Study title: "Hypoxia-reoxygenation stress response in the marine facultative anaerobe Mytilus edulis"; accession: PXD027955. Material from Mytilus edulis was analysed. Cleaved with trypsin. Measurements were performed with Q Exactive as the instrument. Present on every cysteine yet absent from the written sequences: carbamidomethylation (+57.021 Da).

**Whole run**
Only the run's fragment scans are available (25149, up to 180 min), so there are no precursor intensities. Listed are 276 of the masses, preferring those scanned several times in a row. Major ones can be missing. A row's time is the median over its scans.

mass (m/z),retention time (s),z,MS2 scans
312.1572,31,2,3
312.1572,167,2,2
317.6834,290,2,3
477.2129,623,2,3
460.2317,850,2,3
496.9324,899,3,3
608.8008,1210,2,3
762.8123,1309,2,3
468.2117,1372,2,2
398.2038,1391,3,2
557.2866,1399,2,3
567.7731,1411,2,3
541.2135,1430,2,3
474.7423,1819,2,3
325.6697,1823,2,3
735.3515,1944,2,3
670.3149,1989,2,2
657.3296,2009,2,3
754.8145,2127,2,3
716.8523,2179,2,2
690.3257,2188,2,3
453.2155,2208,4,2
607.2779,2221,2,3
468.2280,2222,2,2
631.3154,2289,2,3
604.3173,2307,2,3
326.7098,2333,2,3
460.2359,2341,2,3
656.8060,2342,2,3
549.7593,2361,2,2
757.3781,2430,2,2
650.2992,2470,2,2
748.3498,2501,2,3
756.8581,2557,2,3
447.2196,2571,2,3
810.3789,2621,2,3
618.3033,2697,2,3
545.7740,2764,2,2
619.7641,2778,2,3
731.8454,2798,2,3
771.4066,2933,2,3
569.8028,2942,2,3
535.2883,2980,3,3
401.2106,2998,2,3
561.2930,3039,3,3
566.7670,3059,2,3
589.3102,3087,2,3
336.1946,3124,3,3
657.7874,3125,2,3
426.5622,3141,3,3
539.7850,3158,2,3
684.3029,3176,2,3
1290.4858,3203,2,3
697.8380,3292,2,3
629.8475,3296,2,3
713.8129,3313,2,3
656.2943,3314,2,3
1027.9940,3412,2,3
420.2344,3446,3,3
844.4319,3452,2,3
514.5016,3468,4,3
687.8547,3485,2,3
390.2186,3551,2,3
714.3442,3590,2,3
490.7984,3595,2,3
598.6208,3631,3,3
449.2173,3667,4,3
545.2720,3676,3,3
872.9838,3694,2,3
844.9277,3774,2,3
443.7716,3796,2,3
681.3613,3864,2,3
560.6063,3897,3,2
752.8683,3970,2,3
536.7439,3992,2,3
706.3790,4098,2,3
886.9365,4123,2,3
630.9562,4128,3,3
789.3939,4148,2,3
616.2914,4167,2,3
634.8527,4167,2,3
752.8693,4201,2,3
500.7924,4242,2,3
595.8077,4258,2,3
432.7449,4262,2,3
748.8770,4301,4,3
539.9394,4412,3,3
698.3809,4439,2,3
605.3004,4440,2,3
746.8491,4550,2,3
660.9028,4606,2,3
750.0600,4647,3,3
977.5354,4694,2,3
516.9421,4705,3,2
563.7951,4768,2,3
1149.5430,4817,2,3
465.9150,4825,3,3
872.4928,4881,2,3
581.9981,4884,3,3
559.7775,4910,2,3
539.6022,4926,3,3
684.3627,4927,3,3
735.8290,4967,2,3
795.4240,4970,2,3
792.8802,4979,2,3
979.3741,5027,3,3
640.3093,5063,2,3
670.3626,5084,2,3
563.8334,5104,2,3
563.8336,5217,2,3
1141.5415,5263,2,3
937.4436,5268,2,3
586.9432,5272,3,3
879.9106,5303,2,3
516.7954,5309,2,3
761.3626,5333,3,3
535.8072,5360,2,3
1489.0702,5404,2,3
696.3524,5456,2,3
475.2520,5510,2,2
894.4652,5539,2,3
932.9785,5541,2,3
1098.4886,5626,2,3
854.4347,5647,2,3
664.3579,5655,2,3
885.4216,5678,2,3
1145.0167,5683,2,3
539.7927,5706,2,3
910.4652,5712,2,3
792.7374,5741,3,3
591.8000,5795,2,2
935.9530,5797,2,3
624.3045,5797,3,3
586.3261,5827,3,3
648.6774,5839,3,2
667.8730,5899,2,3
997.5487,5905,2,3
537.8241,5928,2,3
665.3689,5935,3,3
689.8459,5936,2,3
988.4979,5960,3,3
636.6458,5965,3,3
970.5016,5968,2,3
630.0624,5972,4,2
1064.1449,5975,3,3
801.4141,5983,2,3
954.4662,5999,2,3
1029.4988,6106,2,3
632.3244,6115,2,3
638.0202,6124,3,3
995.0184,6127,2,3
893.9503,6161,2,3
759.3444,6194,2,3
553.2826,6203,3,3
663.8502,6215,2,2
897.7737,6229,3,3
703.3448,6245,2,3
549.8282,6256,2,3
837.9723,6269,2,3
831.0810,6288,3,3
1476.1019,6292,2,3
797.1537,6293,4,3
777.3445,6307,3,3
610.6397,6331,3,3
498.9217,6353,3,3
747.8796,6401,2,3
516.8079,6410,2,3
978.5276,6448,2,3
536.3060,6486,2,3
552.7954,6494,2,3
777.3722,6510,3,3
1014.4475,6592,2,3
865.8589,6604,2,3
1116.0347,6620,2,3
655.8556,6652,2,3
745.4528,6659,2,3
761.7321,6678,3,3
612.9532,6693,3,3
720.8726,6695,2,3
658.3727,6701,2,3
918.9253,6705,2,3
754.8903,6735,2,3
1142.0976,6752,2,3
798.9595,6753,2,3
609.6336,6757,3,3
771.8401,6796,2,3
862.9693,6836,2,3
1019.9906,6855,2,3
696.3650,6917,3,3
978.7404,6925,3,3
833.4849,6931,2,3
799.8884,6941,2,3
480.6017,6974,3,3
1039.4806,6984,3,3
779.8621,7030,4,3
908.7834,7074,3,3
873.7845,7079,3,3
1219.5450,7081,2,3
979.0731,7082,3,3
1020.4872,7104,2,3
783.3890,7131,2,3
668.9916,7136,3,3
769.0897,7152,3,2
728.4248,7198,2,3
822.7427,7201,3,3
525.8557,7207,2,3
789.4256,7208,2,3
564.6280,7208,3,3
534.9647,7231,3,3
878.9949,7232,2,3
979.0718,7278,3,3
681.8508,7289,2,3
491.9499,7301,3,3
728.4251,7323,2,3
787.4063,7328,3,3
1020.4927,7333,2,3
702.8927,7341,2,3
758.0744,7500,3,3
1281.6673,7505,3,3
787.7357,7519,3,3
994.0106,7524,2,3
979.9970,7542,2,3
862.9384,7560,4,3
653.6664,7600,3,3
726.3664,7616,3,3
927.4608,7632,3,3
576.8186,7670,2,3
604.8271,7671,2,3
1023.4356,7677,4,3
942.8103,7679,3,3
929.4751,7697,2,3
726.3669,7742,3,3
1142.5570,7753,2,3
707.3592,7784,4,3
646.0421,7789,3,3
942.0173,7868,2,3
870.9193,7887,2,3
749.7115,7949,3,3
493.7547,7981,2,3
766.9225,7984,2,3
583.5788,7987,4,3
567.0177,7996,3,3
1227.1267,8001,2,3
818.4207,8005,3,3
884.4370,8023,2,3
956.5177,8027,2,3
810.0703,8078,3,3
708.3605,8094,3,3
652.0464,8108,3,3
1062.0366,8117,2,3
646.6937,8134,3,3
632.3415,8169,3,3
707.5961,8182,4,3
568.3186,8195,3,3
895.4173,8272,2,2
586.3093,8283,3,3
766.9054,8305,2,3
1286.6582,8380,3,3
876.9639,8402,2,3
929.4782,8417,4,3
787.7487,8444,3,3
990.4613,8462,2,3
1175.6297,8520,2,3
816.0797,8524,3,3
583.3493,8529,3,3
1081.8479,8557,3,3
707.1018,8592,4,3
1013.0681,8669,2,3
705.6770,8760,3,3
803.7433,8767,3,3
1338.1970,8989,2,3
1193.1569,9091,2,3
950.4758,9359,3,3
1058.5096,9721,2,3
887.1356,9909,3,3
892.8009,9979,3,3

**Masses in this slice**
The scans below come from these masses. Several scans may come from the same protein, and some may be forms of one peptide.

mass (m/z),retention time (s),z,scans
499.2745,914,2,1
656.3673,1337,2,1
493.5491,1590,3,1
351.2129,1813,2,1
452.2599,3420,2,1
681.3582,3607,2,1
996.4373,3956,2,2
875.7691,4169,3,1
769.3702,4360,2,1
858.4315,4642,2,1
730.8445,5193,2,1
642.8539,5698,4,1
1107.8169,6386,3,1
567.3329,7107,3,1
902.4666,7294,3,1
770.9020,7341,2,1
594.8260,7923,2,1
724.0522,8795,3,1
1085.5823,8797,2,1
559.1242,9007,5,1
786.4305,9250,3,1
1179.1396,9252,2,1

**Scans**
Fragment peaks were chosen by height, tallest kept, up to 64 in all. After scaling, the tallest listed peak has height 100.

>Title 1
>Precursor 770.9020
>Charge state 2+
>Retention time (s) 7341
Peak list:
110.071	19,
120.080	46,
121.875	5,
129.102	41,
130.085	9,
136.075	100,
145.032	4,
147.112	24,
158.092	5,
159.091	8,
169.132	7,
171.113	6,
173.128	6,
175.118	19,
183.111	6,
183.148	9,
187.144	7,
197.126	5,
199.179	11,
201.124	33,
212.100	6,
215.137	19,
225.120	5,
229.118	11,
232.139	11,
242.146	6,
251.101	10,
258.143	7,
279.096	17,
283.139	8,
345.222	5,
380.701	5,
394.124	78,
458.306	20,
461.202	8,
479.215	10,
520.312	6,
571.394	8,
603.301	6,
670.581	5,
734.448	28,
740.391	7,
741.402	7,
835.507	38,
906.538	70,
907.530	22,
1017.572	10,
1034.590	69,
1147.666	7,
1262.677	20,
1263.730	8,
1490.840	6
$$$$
Proposed sequence: YDDIQATYLLLGR, almost certain, 99%
Interpreted peaks: imm. Y (136.08) | y1-NH3 (158.09) | LG internal (171.11) | y1 (175.12) | DI-CO internal (201.12) | DI internal (229.12) | y2 (232.14) | IQ internal (242.15) | a2 (251.10) | b2 (279.10) | y3 (345.22) | b3 (394.12) | y4 (458.31) | y5 (571.39) | y6 (734.45) | y7 (835.51) | y8 (906.54) | y9-NH3 (1017.57) | y9 (1034.59) | y10 (1147.67)

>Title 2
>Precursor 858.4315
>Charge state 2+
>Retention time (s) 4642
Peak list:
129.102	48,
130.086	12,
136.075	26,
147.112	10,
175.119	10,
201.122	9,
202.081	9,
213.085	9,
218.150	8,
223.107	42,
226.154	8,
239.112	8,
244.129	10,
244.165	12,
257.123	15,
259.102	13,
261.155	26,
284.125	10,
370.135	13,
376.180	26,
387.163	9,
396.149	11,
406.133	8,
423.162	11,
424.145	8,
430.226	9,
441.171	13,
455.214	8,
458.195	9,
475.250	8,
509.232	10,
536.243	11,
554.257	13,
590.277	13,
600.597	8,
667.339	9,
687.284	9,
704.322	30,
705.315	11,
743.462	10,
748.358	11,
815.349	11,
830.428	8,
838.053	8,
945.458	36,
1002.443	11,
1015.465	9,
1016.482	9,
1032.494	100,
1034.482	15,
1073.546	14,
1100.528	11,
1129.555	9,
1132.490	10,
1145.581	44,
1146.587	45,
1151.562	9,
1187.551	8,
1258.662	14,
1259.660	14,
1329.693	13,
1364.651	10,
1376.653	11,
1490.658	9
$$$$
Proposed sequence: SNGQALISLQNDVDNK, almost certain, 99%
Interpreted peaks: y1-H2O (129.10) | y1-NH3 (130.09) | y1 (147.11) | IS internal (201.12) | b2 (202.08) | y2-NH3 (244.13) | GQA internal (257.12) | b3 (259.10) | y2 (261.16) | b4-NH3 (370.14) | y3 (376.18) | b4 (387.16) | b5-NH3 (441.17) | b5 (458.20) | y4 (475.25) | b6-NH3 (554.26) | y5 (590.28) | b7-NH3 (667.34) | y6-NH3 (687.28) | y6 (704.32) | y7-NH3 (815.35) | y8 (945.46) | y9-NH3 (1015.47) | y9 (1032.49) | y10 (1145.58) | y10 iso1 (1146.59) | y11 (1258.66) | y11 iso1 (1259.66) | y12 (1329.69)

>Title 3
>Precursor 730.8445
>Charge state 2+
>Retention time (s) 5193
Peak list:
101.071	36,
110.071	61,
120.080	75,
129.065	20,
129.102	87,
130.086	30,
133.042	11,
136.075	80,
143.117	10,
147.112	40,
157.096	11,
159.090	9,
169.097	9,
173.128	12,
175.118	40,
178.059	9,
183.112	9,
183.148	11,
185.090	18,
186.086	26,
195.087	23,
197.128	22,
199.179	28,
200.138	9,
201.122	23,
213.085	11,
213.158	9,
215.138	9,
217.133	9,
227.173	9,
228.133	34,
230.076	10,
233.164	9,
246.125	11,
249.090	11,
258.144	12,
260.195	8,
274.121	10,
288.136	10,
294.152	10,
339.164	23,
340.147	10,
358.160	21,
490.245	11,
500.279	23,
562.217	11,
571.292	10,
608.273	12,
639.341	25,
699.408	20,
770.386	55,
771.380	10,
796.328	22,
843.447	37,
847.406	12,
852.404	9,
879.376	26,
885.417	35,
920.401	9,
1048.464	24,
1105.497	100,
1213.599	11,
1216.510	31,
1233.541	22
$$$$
Proposed sequence: AGVQGYDMSTYIR, almost certain, 99%
Interpreted peaks: a2 (101.07) | b2 (129.07) | imm. Y (136.08) | y1 (175.12) | a3 (200.14) | b3 (228.13) | b4-NH3 (339.16) | y10-H2O(2+) (608.27) | y5 (639.34) | y6 (770.39) | y7 (885.42) | y8 (1048.46) | y9 (1105.50) | y10-NH3 (1216.51) | y10 (1233.54)

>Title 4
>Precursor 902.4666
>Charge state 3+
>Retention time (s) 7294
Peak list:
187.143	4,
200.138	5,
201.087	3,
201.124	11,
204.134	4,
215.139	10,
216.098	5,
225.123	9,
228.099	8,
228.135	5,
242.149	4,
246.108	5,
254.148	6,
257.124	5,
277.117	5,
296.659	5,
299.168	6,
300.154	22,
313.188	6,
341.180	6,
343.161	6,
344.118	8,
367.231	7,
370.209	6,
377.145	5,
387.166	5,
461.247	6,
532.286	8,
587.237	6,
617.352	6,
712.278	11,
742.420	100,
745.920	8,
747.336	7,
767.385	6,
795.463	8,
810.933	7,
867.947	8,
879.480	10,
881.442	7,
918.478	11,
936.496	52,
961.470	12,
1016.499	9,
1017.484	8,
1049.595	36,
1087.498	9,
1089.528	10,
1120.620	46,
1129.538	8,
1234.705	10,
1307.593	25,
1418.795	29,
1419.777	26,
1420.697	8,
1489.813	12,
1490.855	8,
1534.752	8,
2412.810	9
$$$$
Proposed sequence: ELGLNNDITNMAGGAIALGHPLAASGAR at M+1, highly likely, 90%
Interpreted peaks: LN-CO internal (200.14) | a2 (215.14) | TN internal (216.10) | b2-H2O (225.12) | LN internal (228.14) | GAI internal (242.15) | AGGA internal (257.12) | GGAI internal (299.17) | b3 (300.15) | GAIA internal (313.19) | NDI internal (343.16) | NND internal (344.12) | y5 (461.25) | y6 (532.29) | y13(2+) (617.35) | y8 (742.42) | y18(2+) (810.93) | y19(2+) (867.95) | y9 (879.48) | y20(2+) (918.48) | y10 (936.50) | y11 (1049.60) | y12 (1120.62) | y16 (1418.80) | y17 (1489.81)

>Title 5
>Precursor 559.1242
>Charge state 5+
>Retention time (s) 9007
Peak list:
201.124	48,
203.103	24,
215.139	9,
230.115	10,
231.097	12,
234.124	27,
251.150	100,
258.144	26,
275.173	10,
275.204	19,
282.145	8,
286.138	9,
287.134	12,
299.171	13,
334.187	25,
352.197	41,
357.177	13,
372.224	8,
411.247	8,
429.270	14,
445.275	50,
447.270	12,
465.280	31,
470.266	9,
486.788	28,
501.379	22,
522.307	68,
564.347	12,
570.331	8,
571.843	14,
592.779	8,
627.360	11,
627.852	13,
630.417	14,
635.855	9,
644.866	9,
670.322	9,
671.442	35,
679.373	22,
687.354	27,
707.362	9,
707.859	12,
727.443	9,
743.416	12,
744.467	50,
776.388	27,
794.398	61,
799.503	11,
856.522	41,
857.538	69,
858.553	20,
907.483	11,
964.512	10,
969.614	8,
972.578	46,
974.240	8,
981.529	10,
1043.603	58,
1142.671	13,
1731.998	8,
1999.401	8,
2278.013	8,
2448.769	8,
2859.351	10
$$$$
Proposed sequence: LHTIVDDIGKLTLTEVADLNELLKK, almost certain, 99%
Interpreted peaks: TE-CO internal (203.10) | TI internal (215.14) | TE internal (231.10) | b2 (251.15) | y2 (275.20) | DIG internal (286.14) | b3-H2O (334.19) | b3 (352.20) | LNE internal (357.18) | y7(2+) (429.27) | b4-H2O (447.27) | b4 (465.28) | y8(2+) (486.79) | y4 (501.38) | y9(2+) (522.31) | b5 (564.35) | y10(2+) (571.84) | y11-H2O(2+) (627.36) | y11-NH3(2+) (627.85) | y5 (630.42) | b12-H2O(2+) (644.87) | b6 (679.37) | y6-NH3 (727.44) | y13(2+) (743.42) | y6 (744.47) | b7-H2O (776.39) | b7 (794.40) | y7 (857.54) | b8 (907.48) | b9 (964.51) | y8 (972.58) | y9 (1043.60) | y10 (1142.67)
Further peaks fit a co-eluting peptide: TQGIFGTIGQLLGLQK (3+, m/z 558.66): b2 (230.12) | b3 (287.13) | y4 (445.28) | y6 (671.44) | y7 (799.50) | y8 (856.52)

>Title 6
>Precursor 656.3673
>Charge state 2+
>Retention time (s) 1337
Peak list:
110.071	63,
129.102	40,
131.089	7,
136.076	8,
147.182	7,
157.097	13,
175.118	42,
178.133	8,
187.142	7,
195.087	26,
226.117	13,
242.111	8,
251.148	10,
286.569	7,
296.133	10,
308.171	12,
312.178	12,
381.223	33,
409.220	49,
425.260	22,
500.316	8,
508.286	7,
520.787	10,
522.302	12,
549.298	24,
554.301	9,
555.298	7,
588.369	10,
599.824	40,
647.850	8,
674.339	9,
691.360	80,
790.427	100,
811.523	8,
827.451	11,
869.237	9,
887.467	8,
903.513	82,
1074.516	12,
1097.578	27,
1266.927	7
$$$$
Proposed sequence: ITGHLVHELHR, almost certain, 99%
Interpreted peaks: imm. H (110.07) | y1 (175.12) | a2 (187.14) | GH internal (195.09) | HL internal (251.15) | TGH internal (296.13) | GHL internal (308.17) | y2 (312.18) | a4 (381.22) | b4 (409.22) | y3 (425.26) | y8(2+) (520.79) | b5 (522.30) | y9(2+) (549.30) | y4 (554.30) | y10(2+) (599.82) | parent-NH3(2+) (647.85) | y5-NH3 (674.34) | y5 (691.36) | y6 (790.43) | b8 (887.47) | y7 (903.51) | y9 (1097.58)

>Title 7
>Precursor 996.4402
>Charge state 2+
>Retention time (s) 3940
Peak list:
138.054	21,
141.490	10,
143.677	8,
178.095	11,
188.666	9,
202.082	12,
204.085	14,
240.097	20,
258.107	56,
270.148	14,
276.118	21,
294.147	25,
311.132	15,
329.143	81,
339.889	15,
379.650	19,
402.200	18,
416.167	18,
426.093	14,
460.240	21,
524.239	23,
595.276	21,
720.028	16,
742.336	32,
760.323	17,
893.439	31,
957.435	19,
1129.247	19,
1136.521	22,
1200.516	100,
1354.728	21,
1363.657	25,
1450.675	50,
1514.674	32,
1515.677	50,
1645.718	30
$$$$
Proposed sequence: SSTAMSNINESQFATEM(ox)K, almost certain, 99%
Interpreted peaks: SN internal (202.08) | b3-H2O (258.11) | b3 (276.12) | y2 (294.15) | b4-H2O (329.14) | y4-CH4SO (460.24) | y4 (524.24) | y5 (595.28) | y6 (742.34) | y8-CH4SO (893.44) | y8 (957.44) | y10-CH4SO (1136.52) | y10 (1200.52) | y13-CH4SO (1450.68) | y13 (1514.67) | y13 iso1 (1515.68) | y14 (1645.72)

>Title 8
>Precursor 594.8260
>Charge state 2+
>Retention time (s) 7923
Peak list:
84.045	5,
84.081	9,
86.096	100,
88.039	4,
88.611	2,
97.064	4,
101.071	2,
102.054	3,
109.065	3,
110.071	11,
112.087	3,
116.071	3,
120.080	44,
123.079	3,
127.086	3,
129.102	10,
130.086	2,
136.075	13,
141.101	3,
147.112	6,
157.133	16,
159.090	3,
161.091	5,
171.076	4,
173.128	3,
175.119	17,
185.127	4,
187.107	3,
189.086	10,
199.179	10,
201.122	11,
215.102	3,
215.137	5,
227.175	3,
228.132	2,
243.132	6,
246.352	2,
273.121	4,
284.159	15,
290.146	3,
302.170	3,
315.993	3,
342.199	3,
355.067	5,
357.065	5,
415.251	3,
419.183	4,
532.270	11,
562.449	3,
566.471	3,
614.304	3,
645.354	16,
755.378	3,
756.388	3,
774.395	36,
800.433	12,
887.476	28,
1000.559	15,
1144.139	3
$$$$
Proposed sequence: TSLLELIEDR, almost certain, 99%
Interpreted peaks: imm. E-H2O (84.05) | imm. L/I (86.10) | imm. D (88.04) | imm. E (102.05) | imm. R-NH3 (112.09) | a2 (161.09) | b2-H2O (171.08) | SL-CO internal (173.13) | y1 (175.12) | b2 (189.09) | LL-CO internal (199.18) | SL internal (201.12) | LE-CO internal (215.14) | LL internal (227.18) | LE internal (243.13) | y2-NH3 (273.12) | b3-H2O (284.16) | y2 (290.15) | b3 (302.17) | b4 (415.25) | y3 (419.18) | y4 (532.27) | y5 (645.35) | y6-H2O (756.39) | y6 (774.40) | y7 (887.48) | y8 (1000.56)

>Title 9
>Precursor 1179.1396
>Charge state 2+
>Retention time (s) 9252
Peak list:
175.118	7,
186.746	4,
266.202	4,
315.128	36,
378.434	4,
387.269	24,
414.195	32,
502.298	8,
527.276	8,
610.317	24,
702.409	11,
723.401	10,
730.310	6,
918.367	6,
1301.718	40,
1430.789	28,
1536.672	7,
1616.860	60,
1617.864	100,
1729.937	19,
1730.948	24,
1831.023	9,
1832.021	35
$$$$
Proposed sequence: DAQVLTIWEGTTNILSLDVLR, almost certain, 99%
Interpreted peaks: y1 (175.12) | b3 (315.13) | y3 (387.27) | b4 (414.20) | y4 (502.30) | b5 (527.28) | b6-H2O (610.32) | y6 (702.41) | b7-H2O (723.40) | y12 (1301.72) | y13 (1430.79) | y14 (1616.86) | y14 iso1 (1617.86) | y15 (1729.94) | y15 iso1 (1730.95)

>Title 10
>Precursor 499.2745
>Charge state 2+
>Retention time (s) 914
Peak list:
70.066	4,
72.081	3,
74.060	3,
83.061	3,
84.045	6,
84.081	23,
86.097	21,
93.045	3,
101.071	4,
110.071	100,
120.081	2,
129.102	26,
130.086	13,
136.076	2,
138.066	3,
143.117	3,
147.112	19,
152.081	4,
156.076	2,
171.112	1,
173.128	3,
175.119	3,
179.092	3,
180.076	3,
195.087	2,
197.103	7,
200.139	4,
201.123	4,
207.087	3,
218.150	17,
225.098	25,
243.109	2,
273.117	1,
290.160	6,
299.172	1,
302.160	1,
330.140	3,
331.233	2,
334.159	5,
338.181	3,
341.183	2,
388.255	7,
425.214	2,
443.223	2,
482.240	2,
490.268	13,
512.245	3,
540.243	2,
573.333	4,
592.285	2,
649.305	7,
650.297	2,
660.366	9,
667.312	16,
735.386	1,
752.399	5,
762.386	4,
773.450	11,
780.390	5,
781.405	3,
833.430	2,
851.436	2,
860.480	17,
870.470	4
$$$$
Proposed sequence: HSLSGQGLAK, almost certain, 99%
Interpreted peaks: imm. Q-NH3 (84.05) | imm. K-NH3 (84.08) | imm. L/I (86.10) | imm. Q (101.07) | imm. H (110.07) | y1-H2O (129.10) | y1-NH3 (130.09) | GL-CO internal (143.12) | y1 (147.11) | GL internal (171.11) | a2 (197.10) | y2-H2O (200.14) | y2-NH3 (201.12) | b2-H2O (207.09) | y2 (218.15) | b2 (225.10) | GQG internal (243.11) | SGQ internal (273.12) | QGL internal (299.17) | SGQG internal (330.14) | y3 (331.23) | b7(2+) (334.16) | b3 (338.18) | y4 (388.26) | b4 (425.21) | b5 (482.24) | parent-H2O(2+) (490.27) | y6 (573.33) | b6-H2O (592.29) | b7-H2O (649.31) | y7 (660.37) | b7 (667.31) | a8 (752.40) | b8-H2O (762.39) | y8 (773.45) | b8 (780.39) | b9-H2O (833.43) | b9 (851.44) | y9 (860.48)

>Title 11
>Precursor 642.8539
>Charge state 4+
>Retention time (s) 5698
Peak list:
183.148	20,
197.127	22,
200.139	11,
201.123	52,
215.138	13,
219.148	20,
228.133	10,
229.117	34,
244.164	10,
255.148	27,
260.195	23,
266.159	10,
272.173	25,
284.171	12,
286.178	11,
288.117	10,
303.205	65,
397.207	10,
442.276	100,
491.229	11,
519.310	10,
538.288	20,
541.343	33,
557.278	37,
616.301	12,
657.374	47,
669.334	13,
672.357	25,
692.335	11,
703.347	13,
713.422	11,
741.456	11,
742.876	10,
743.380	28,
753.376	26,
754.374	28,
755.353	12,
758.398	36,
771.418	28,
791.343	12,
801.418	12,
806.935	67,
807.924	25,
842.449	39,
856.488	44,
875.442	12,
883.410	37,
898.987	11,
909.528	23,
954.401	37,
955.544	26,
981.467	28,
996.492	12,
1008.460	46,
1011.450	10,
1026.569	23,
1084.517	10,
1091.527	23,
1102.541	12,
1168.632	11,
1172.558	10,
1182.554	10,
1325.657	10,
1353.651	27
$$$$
Proposed sequence: VELSKDVLAPSDGPREELISTAIK at M+1, highly likely, 90%
Interpreted peaks: a2 (201.12) | b2 (229.12) | y2 (260.20) | y5 (519.31) | y15(3+) (538.29) | y12(2+) (657.37) | b6 (672.36) | y14(2+) (758.40) | b7 (771.42) | y15(2+) (806.94) | y16(2+) (842.45) | y17(2+) (898.99) | b9 (955.54)

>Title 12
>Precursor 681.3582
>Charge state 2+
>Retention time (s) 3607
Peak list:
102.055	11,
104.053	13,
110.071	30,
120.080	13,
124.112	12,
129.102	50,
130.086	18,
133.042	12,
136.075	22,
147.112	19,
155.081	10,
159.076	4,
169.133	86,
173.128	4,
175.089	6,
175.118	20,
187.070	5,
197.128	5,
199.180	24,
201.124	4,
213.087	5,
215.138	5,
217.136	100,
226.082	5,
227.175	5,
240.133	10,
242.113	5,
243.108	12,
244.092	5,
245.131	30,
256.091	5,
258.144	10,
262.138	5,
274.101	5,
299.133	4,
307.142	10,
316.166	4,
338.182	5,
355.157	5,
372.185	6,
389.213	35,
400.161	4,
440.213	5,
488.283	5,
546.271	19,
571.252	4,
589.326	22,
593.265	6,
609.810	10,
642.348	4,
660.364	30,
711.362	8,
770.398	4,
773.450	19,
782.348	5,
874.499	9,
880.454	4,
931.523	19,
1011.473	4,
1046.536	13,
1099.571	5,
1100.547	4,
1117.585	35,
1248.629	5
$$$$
Proposed sequence: IMADGTLATVNQK, almost certain, 99%
Interpreted peaks: imm. M (104.05) | y1-H2O (129.10) | y1-NH3 (130.09) | y1 (147.11) | GT internal (159.08) | TV-CO internal (173.13) | AD internal (187.07) | TL-H2O internal (197.13) | TV internal (201.12) | TL internal (215.14) | a2 (217.14) | NQ internal (243.11) | ADG internal (244.09) | b2 (245.13) | DGT-H2O internal (256.09) | y2-NH3 (258.14) | DGT internal (274.10) | b3 (316.17) | y3-NH3 (372.19) | y3 (389.21) | y4 (488.28) | b6-H2O (571.25) | y5 (589.33) | y6-H2O (642.35) | y6 (660.36) | y7 (773.45) | y8 (874.50) | y9 (931.52) | y10 (1046.54) | y11-H2O (1099.57) | y11-NH3 (1100.55) | y11 (1117.59) | y12 (1248.63)

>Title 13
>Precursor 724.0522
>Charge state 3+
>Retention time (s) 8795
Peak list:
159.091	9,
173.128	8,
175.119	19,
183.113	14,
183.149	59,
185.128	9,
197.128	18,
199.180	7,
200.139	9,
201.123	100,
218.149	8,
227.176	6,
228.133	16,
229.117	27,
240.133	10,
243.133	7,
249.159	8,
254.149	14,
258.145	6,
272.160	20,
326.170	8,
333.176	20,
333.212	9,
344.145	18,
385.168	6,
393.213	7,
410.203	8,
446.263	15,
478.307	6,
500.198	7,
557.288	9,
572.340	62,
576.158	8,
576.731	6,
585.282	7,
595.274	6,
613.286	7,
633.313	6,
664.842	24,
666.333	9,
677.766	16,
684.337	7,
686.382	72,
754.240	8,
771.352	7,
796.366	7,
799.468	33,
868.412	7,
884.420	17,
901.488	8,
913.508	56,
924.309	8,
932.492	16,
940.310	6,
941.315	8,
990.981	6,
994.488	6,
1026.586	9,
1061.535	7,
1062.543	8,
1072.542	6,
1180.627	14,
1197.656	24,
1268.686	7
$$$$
Proposed sequence: DLDSSLASLAGNLNINPAASVK, highly likely, 90%
Interpreted peaks: LA internal (185.13) | NL-CO internal (200.14) | a2 (201.12) | NL internal (228.13) | b2 (229.12) | PAA internal (240.13) | SLA-H2O internal (254.15) | ASV internal (258.15) | SLA internal (272.16) | y3 (333.21) | b3 (344.15) | b5-H2O (500.20) | y6 (572.34) | b6-H2O (613.29) | y7 (686.38) | b8-H2O (771.35) | y8 (799.47) | y9 (913.51) | y10 (1026.59) | y12-NH3 (1180.63) | y12 (1197.66) | y13 (1268.69)

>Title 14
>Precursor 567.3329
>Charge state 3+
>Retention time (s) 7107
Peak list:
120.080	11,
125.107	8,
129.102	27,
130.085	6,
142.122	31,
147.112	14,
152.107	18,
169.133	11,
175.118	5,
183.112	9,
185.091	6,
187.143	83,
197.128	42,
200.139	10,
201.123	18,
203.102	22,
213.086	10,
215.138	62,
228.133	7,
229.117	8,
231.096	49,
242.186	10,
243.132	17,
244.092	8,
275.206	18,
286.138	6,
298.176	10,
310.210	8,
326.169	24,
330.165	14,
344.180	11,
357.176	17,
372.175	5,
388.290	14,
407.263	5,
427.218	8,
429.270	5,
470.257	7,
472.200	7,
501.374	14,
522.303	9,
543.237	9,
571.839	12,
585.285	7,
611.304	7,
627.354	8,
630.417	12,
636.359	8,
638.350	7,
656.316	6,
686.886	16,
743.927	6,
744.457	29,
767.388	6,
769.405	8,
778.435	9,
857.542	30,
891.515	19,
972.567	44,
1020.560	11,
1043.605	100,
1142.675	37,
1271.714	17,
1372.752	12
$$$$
Compared with scan 5, this peptide measures about 1091.61 Da lighter. Shared peaks include scan 5's y5, y6, y7, y8, y9, y9(2+), y10 and y10(2+).
Proposed sequence: LTLTEVADLNELLKK, almost certain, 99%
Interpreted peaks: y1-H2O (129.10) | y1-NH3 (130.09) | y1 (147.11) | a2 (187.14) | b2-H2O (197.13) | LN-CO internal (200.14) | EV-CO internal (201.12) | TE-CO internal (203.10) | TE-H2O internal (213.09) | b2 (215.14) | LN internal (228.13) | EV internal (229.12) | TE internal (231.10) | LK internal (242.19) | NE internal (244.09) | y2 (275.21) | VAD internal (286.14) | b3-H2O (310.21) | LTE-H2O internal (326.17) | TEV internal (330.17) | LTE internal (344.18) | LNE internal (357.18) | y3 (388.29) | b4 (429.27) | LNEL internal (470.26) | DLNE internal (472.20) | y4 (501.37) | y9(2+) (522.30) | y10(2+) (571.84) | y11-H2O(2+) (627.35) | y5 (630.42) | y11(2+) (636.36) | y12(2+) (686.89) | y6 (744.46) | y7 (857.54) | y8 (972.57) | y9 (1043.61) | y10 (1142.68) | y11 (1271.71) | y12 (1372.75)
Further peaks fit a co-eluting peptide: IEIEEIFLK (2+, m/z 567.33): b2 (243.13) | y3 (407.26) | y6 (778.44) | y7 (891.52) | y8 (1020.56)

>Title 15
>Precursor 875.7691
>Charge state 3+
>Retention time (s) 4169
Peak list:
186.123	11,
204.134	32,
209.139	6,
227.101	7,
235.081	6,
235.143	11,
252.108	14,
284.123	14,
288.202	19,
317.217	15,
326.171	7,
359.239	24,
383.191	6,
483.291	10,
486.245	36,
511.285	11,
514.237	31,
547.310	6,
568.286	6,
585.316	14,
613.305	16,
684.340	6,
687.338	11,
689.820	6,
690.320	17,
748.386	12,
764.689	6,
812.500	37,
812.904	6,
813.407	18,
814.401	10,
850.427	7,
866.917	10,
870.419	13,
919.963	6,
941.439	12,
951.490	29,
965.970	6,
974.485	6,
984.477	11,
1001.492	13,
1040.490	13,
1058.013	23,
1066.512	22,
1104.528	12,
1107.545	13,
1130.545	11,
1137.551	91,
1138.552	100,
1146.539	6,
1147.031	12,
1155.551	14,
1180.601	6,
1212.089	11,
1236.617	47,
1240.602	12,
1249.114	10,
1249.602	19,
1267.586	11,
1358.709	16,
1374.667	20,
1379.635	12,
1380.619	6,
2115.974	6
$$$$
Proposed sequence: KGPEVFEVDEHPRPQTTMETLGK, almost certain, 99%
Interpreted peaks: b2 (186.12) | y2 (204.13) | GPE internal (284.12) | y3 (317.22) | PEV internal (326.17) | GPEV internal (383.19) | a5 (483.29) | b5 (511.29) | y5 (547.31) | y13(2+) (748.39) | y14(2+) (812.90) | y15(2+) (870.42) | y16(2+) (919.96) | b17-NH3(2+) (965.97) | b17(2+) (974.49) | y17(2+) (984.48) | b9 (1001.49) | y18(2+) (1058.01) | b19(2+) (1104.53) | y19(2+) (1107.55) | b10 (1130.55) | b20-NH3(2+) (1146.54) | b20-NH3(2+) iso1 (1147.03) | y21-NH3(2+) (1212.09) | y22-NH3(2+) (1240.60) | y22(2+) (1249.11) | b11-H2O (1249.60) | b11 (1267.59) | y12 (1358.71)

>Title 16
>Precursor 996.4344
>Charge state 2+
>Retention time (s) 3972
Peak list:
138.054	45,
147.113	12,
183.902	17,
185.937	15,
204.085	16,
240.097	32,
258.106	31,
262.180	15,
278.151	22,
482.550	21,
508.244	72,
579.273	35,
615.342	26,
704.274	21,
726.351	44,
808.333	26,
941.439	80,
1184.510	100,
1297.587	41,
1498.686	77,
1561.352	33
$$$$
Proposed sequence: SSTAM(ox)SNINESQFATEMK, almost certain, 99%
Interpreted peaks: y1 (147.11) | b3-H2O (258.11) | y2 (278.15) | y4 (508.24) | y5 (579.27) | y6 (726.35) | y8 (941.44) | y10 (1184.51) | y11 (1297.59) | y13 (1498.69)

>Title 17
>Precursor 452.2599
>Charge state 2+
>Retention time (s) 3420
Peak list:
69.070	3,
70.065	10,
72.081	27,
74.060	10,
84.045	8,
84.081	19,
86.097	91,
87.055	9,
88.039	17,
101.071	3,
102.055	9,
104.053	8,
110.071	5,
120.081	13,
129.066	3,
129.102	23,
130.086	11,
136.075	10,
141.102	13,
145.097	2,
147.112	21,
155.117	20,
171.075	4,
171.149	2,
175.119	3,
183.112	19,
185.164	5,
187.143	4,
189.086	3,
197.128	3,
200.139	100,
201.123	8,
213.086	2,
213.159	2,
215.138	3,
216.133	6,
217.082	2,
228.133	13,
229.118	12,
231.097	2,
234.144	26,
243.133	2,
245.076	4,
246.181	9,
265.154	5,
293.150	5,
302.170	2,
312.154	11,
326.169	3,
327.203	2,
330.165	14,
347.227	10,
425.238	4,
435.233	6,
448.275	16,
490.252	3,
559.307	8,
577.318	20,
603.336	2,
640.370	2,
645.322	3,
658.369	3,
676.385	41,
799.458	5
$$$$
Proposed sequence: NIVETLSK, almost certain, 99%
Interpreted peaks: imm. V (72.08) | imm. T (74.06) | imm. E-H2O (84.05) | imm. K-NH3 (84.08) | imm. L/I (86.10) | a1 (87.06) | imm. E (102.06) | y1-H2O (129.10) | y1-NH3 (130.09) | y1 (147.11) | LS-H2O internal (183.11) | IV-CO internal (185.16) | TL-CO internal (187.14) | TL-H2O internal (197.13) | a2 (200.14) | LS internal (201.12) | ET-H2O internal (213.09) | IV internal (213.16) | TL internal (215.14) | y2-H2O (216.13) | b2 (228.13) | VE internal (229.12) | ET internal (231.10) | y2 (234.14) | TLS internal (302.17) | VET-H2O internal (312.15) | b3 (327.20) | VET internal (330.17) | y3 (347.23) | y4 (448.28) | y5-H2O (559.31) | y5 (577.32) | y6-H2O (658.37) | y6 (676.39)

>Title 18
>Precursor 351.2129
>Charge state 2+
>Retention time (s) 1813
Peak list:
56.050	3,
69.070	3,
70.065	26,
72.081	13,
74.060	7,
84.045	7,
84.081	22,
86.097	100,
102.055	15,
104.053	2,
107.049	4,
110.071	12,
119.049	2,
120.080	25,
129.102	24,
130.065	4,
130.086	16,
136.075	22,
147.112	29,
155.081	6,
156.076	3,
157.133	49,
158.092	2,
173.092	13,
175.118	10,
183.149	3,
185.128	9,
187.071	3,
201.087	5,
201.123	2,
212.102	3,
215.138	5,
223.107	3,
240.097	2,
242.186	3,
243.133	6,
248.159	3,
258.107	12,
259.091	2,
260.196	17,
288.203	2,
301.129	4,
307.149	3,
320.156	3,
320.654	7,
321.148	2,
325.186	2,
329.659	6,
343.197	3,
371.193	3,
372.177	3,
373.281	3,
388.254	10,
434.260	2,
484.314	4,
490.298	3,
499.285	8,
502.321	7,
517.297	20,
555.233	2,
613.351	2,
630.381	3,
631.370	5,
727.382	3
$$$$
Proposed sequence: ALEGALK, highly likely, 95%
Interpreted peaks: imm. E-H2O (84.05) | imm. K-NH3 (84.08) | imm. L/I (86.10) | imm. E (102.06) | y1-H2O (129.10) | y1-NH3 (130.09) | y1 (147.11) | a2 (157.13) | b2 (185.13) | EG internal (187.07) | LE-CO internal (215.14) | EGA-H2O internal (240.10) | y2-H2O (242.19) | LE internal (243.13) | EGA internal (258.11) | y2 (260.20) | a4 (343.20) | b4 (371.19) | y4 (388.25) | y5-H2O (499.29) | y5 (517.30) | y6-NH3 (613.35) | y6 (630.38)

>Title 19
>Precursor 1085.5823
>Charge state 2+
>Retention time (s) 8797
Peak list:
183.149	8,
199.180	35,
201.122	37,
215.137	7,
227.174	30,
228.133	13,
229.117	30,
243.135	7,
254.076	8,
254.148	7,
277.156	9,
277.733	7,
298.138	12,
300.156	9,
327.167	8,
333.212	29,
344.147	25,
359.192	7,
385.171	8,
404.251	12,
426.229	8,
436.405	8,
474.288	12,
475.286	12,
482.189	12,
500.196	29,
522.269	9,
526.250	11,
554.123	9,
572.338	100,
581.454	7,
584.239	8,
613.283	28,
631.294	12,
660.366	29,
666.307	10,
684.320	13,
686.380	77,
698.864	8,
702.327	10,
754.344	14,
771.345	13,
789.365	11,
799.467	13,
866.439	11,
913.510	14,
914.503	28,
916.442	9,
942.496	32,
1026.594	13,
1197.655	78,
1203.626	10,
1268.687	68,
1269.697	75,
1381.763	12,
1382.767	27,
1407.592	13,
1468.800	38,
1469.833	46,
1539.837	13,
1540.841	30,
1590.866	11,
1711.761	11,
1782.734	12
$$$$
The same neutral mass as scan 13, in a different charge state and at about the same time. Recurring here: scan 13's y3, y6, y7, y8, y9, y10, y12 and y13.
Proposed sequence: DLDSSLASLAGNLNINPAASVK, highly likely, 90%
Interpreted peaks: a2 (201.12) | NL internal (228.13) | b2 (229.12) | PAAS internal (327.17) | y3 (333.21) | b3 (344.15) | SSLA internal (359.19) | y4 (404.25) | y5 (475.29) | b5-H2O (500.20) | y6 (572.34) | b6-H2O (613.28) | b6 (631.29) | b7-H2O (684.32) | y7 (686.38) | b7 (702.33) | b8-H2O (771.35) | b8 (789.37) | y8 (799.47) | y9 (913.51) | y10 (1026.59) | y12 (1197.66) | y13 (1268.69) | y13 iso1 (1269.70) | y14 (1381.76) | y15 (1468.80) | y16 (1539.84)

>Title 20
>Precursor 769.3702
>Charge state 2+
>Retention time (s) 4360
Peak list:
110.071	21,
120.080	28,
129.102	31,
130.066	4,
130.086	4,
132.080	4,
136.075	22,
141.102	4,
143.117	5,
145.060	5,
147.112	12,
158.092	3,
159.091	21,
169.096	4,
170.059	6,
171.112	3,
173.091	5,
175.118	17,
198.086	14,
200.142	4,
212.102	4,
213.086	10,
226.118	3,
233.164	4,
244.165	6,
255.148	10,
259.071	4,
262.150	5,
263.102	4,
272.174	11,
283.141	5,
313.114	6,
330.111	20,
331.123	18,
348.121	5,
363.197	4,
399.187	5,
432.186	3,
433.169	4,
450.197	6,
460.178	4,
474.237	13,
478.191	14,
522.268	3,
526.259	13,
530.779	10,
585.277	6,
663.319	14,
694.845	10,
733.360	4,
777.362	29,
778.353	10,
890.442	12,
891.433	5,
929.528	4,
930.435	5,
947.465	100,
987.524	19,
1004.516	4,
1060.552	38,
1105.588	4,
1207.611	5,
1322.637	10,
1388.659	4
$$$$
Proposed sequence: GSADFIGINHYTSR, almost certain, 99%
Interpreted peaks: imm. H (110.07) | imm. F (120.08) | imm. Y (136.08) | IG-CO internal (143.12) | b2 (145.06) | y1-NH3 (158.09) | IG internal (171.11) | y1 (175.12) | b3-H2O (198.09) | y2 (262.15) | DF internal (263.10) | b4-H2O (313.11) | b4 (331.12) | y3 (363.20) | a5 (450.20) | b5-H2O (460.18) | y8(2+) (474.24) | b5 (478.19) | y9-NH3(2+) (522.27) | y4 (526.26) | y9(2+) (530.78) | y5 (663.32) | y6 (777.36) | y7 (890.44) | y8-NH3 (930.44) | y8 (947.47) | y9 (1060.55) | y10 (1207.61) | y11 (1322.64)

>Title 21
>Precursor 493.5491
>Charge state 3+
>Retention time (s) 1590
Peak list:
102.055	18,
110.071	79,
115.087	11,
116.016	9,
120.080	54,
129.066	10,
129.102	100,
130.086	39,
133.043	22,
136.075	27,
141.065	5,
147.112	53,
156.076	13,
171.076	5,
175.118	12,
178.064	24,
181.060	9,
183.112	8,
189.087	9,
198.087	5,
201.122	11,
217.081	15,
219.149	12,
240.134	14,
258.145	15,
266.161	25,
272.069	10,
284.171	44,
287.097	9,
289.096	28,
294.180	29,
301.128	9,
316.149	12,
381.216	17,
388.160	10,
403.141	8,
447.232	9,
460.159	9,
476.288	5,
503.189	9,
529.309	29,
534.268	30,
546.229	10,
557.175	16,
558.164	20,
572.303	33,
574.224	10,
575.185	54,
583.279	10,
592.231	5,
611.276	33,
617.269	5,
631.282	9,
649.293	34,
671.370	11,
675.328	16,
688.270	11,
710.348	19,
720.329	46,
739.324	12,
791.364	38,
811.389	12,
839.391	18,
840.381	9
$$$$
Proposed sequence: CQNGDIAADSYHK, almost certain, 99%
Interpreted peaks: imm. H (110.07) | y1-H2O (129.10) | y1-NH3 (130.09) | a1 (133.04) | imm. Y (136.08) | y1 (147.11) | y2-H2O (266.16) | b2-NH3 (272.07) | y2 (284.17) | NGD internal (287.10) | b2 (289.10) | YH internal (301.13) | SYH internal (388.16) | b3 (403.14) | y3 (447.23) | b4 (460.16) | DSYH internal (503.19) | y4 (534.27) | b5-H2O (557.18) | b5-NH3 (558.16) | b5 (575.19) | y5-H2O (631.28) | y5 (649.29) | b6 (688.27) | y6 (720.33) | y7 (791.36)

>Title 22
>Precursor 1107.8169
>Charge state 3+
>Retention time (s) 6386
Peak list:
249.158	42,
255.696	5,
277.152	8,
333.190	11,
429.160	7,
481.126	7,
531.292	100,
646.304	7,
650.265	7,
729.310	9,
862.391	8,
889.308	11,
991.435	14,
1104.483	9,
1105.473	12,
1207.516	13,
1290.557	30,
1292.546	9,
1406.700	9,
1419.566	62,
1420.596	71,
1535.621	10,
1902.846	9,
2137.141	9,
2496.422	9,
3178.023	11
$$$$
Proposed sequence: YIYNSPHNDWPSLAQDPDTDESEDPTWK at M+1, highly likely, 85%; or something unlisted, less likely, 15%
Interpreted peaks: a2 (249.16) | b2 (277.15) | y2 (333.19) | DPDT internal (429.16) | y4 (531.29) | PHNDW internal (650.27) | b12-NH3(2+) (729.31) | y7 (862.39) | y8 (991.44) | b9 (1104.48) | y10 (1207.52) | b10 (1290.56) | y12 (1419.57)

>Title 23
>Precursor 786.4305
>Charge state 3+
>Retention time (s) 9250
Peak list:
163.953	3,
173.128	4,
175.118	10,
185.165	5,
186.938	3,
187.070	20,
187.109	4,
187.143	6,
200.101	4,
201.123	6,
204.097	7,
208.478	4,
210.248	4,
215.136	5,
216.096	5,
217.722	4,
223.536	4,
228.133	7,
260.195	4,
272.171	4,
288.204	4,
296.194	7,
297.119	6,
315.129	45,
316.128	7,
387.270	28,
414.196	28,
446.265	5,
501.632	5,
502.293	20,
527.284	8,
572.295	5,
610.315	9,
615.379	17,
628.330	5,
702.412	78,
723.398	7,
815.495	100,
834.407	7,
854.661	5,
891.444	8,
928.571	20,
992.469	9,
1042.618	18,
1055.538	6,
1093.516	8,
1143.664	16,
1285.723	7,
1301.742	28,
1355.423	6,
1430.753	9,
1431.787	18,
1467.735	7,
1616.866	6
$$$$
Same neutral mass as scan 9, at another charge and at about the same time. The peaks in common include scan 9's b4, b5, y1, y3, y4, y6, y12 and y14.
Proposed sequence: DAQVLTIWEGTTNILSLDVLR, almost certain, 99%
Interpreted peaks: LS-CO internal (173.13) | y1 (175.12) | b2 (187.07) | LT-CO internal (187.14) | AQ internal (200.10) | LS internal (201.12) | LT internal (215.14) | TN internal (216.10) | QV internal (228.13) | y2 (288.20) | b3-H2O (297.12) | b3 (315.13) | WE internal (316.13) | y3 (387.27) | b4 (414.20) | y4 (502.29) | b5 (527.28) | b6-H2O (610.32) | y5 (615.38) | b6 (628.33) | y6 (702.41) | b7-H2O (723.40) | y7 (815.50) | y8 (928.57) | y9 (1042.62) | y10 (1143.66) | y12 (1301.74) | y14 (1616.87)

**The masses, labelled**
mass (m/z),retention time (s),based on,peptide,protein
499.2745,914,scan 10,HSLSGQGLAK,PICALM (A0A8S3U662)
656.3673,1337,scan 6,ITGHLVHELHR,ACAA2 (A0A8S3QVF9)
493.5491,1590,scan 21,CQNGDIAADSYHK,beta-glucosidase (A0A8S3RP85)
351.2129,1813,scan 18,ALEGALK,Kinesin-like protein (A0A8S3TA02)
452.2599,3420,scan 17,NIVETLSK,Peroxisomal membrane protein PEX14 (A0A8S3TNN7)
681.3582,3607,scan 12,IMADGTLATVNQK,beta-glucosidase (A0A8S3RP85)
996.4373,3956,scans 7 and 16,SSTAMSNINESQFATEM(ox)K,Peroxisomal membrane protein PEX14 (A0A8S3TNN7)
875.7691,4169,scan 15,KGPEVFEVDEHPRPQTTMETLGK,ACAA2 (A0A8S3QVF9)
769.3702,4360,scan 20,GSADFIGINHYTSR,beta-glucosidase (A0A8S3RP85)
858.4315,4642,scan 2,SNGQALISLQNDVDNK,Acyl-CoA dehydrogenase family member 11 (A0A8S3S3K2)
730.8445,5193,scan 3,AGVQGYDMSTYIR,PICALM (A0A8S3U662)
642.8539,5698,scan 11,VELSKDVLAPSDGPREELISTAIK at M+1,Peroxisomal membrane protein PEX14 (A0A8S3TNN7)
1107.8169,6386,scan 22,YIYNSPHNDWPSLAQDPDTDESEDPTWK at M+1,beta-glucosidase (A0A8S3RP85)
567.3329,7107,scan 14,LTLTEVADLNELLKK,Large ribosomal subunit protein bL12m (A0A8S3SKF7)
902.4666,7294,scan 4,ELGLNNDITNMAGGAIALGHPLAASGAR at M+1,ACAA2 (A0A8S3QVF9)
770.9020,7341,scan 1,YDDIQATYLLLGR,non-specific serine/threonine protein kinase (A0A8S3TAA1)
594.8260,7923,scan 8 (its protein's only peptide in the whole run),TSLLELIEDR,BLUF domain-containing protein (A0A8S3TZ59) (rests on one peptide)
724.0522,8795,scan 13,DLDSSLASLAGNLNINPAASVK,PICALM (A0A8S3U662)
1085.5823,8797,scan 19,DLDSSLASLAGNLNINPAASVK,PICALM (A0A8S3U662)
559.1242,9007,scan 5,LHTIVDDIGKLTLTEVADLNELLKK,Large ribosomal subunit protein bL12m (A0A8S3SKF7)
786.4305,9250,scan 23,DAQVLTIWEGTTNILSLDVLR,Acyl-CoA dehydrogenase family member 11 (A0A8S3S3K2)
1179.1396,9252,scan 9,DAQVLTIWEGTTNILSLDVLR,Acyl-CoA dehydrogenase family member 11 (A0A8S3S3K2)

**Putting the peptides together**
- Scans 2, 9 and 23: 2 peptides of Acyl-CoA dehydrogenase family member 11 (MEDL_29000, A0A8S3S3K2). These scans cover residues 250-270 and 275-290 of its 308 residues.
- Scans 3, 10, 13 and 19: 3 peptides of PICALM (MEDL_50572, A0A8S3U662). These scans cover residues 15-24, 113-125 and 480-501 of its 563 residues.
- Scans 4, 6 and 15: 3 peptides of ACAA2 (MEDL_11755, A0A8S3QVF9). These scans cover residues 229-251 and 350-388 of its 413 residues.
- Scans 5 and 14: 2 peptides of Large ribosomal subunit protein bL12m (MEDL_32114, A0A8S3SKF7). These scans cover residues 57-81 of its 185 residues.
- Scans 7, 11, 16 and 17: 3 peptides of Peroxisomal membrane protein PEX14 (MEDL_43298, A0A8S3TNN7). These scans cover residues 9-32, 162-169 and 200-217 of its 230 residues.
- Scans 12, 20, 21 and 22: 4 peptides of beta-glucosidase (MEDL_24488, A0A8S3RP85). These scans cover residues 72-84, 324-365 and 592-604 of its 892 residues.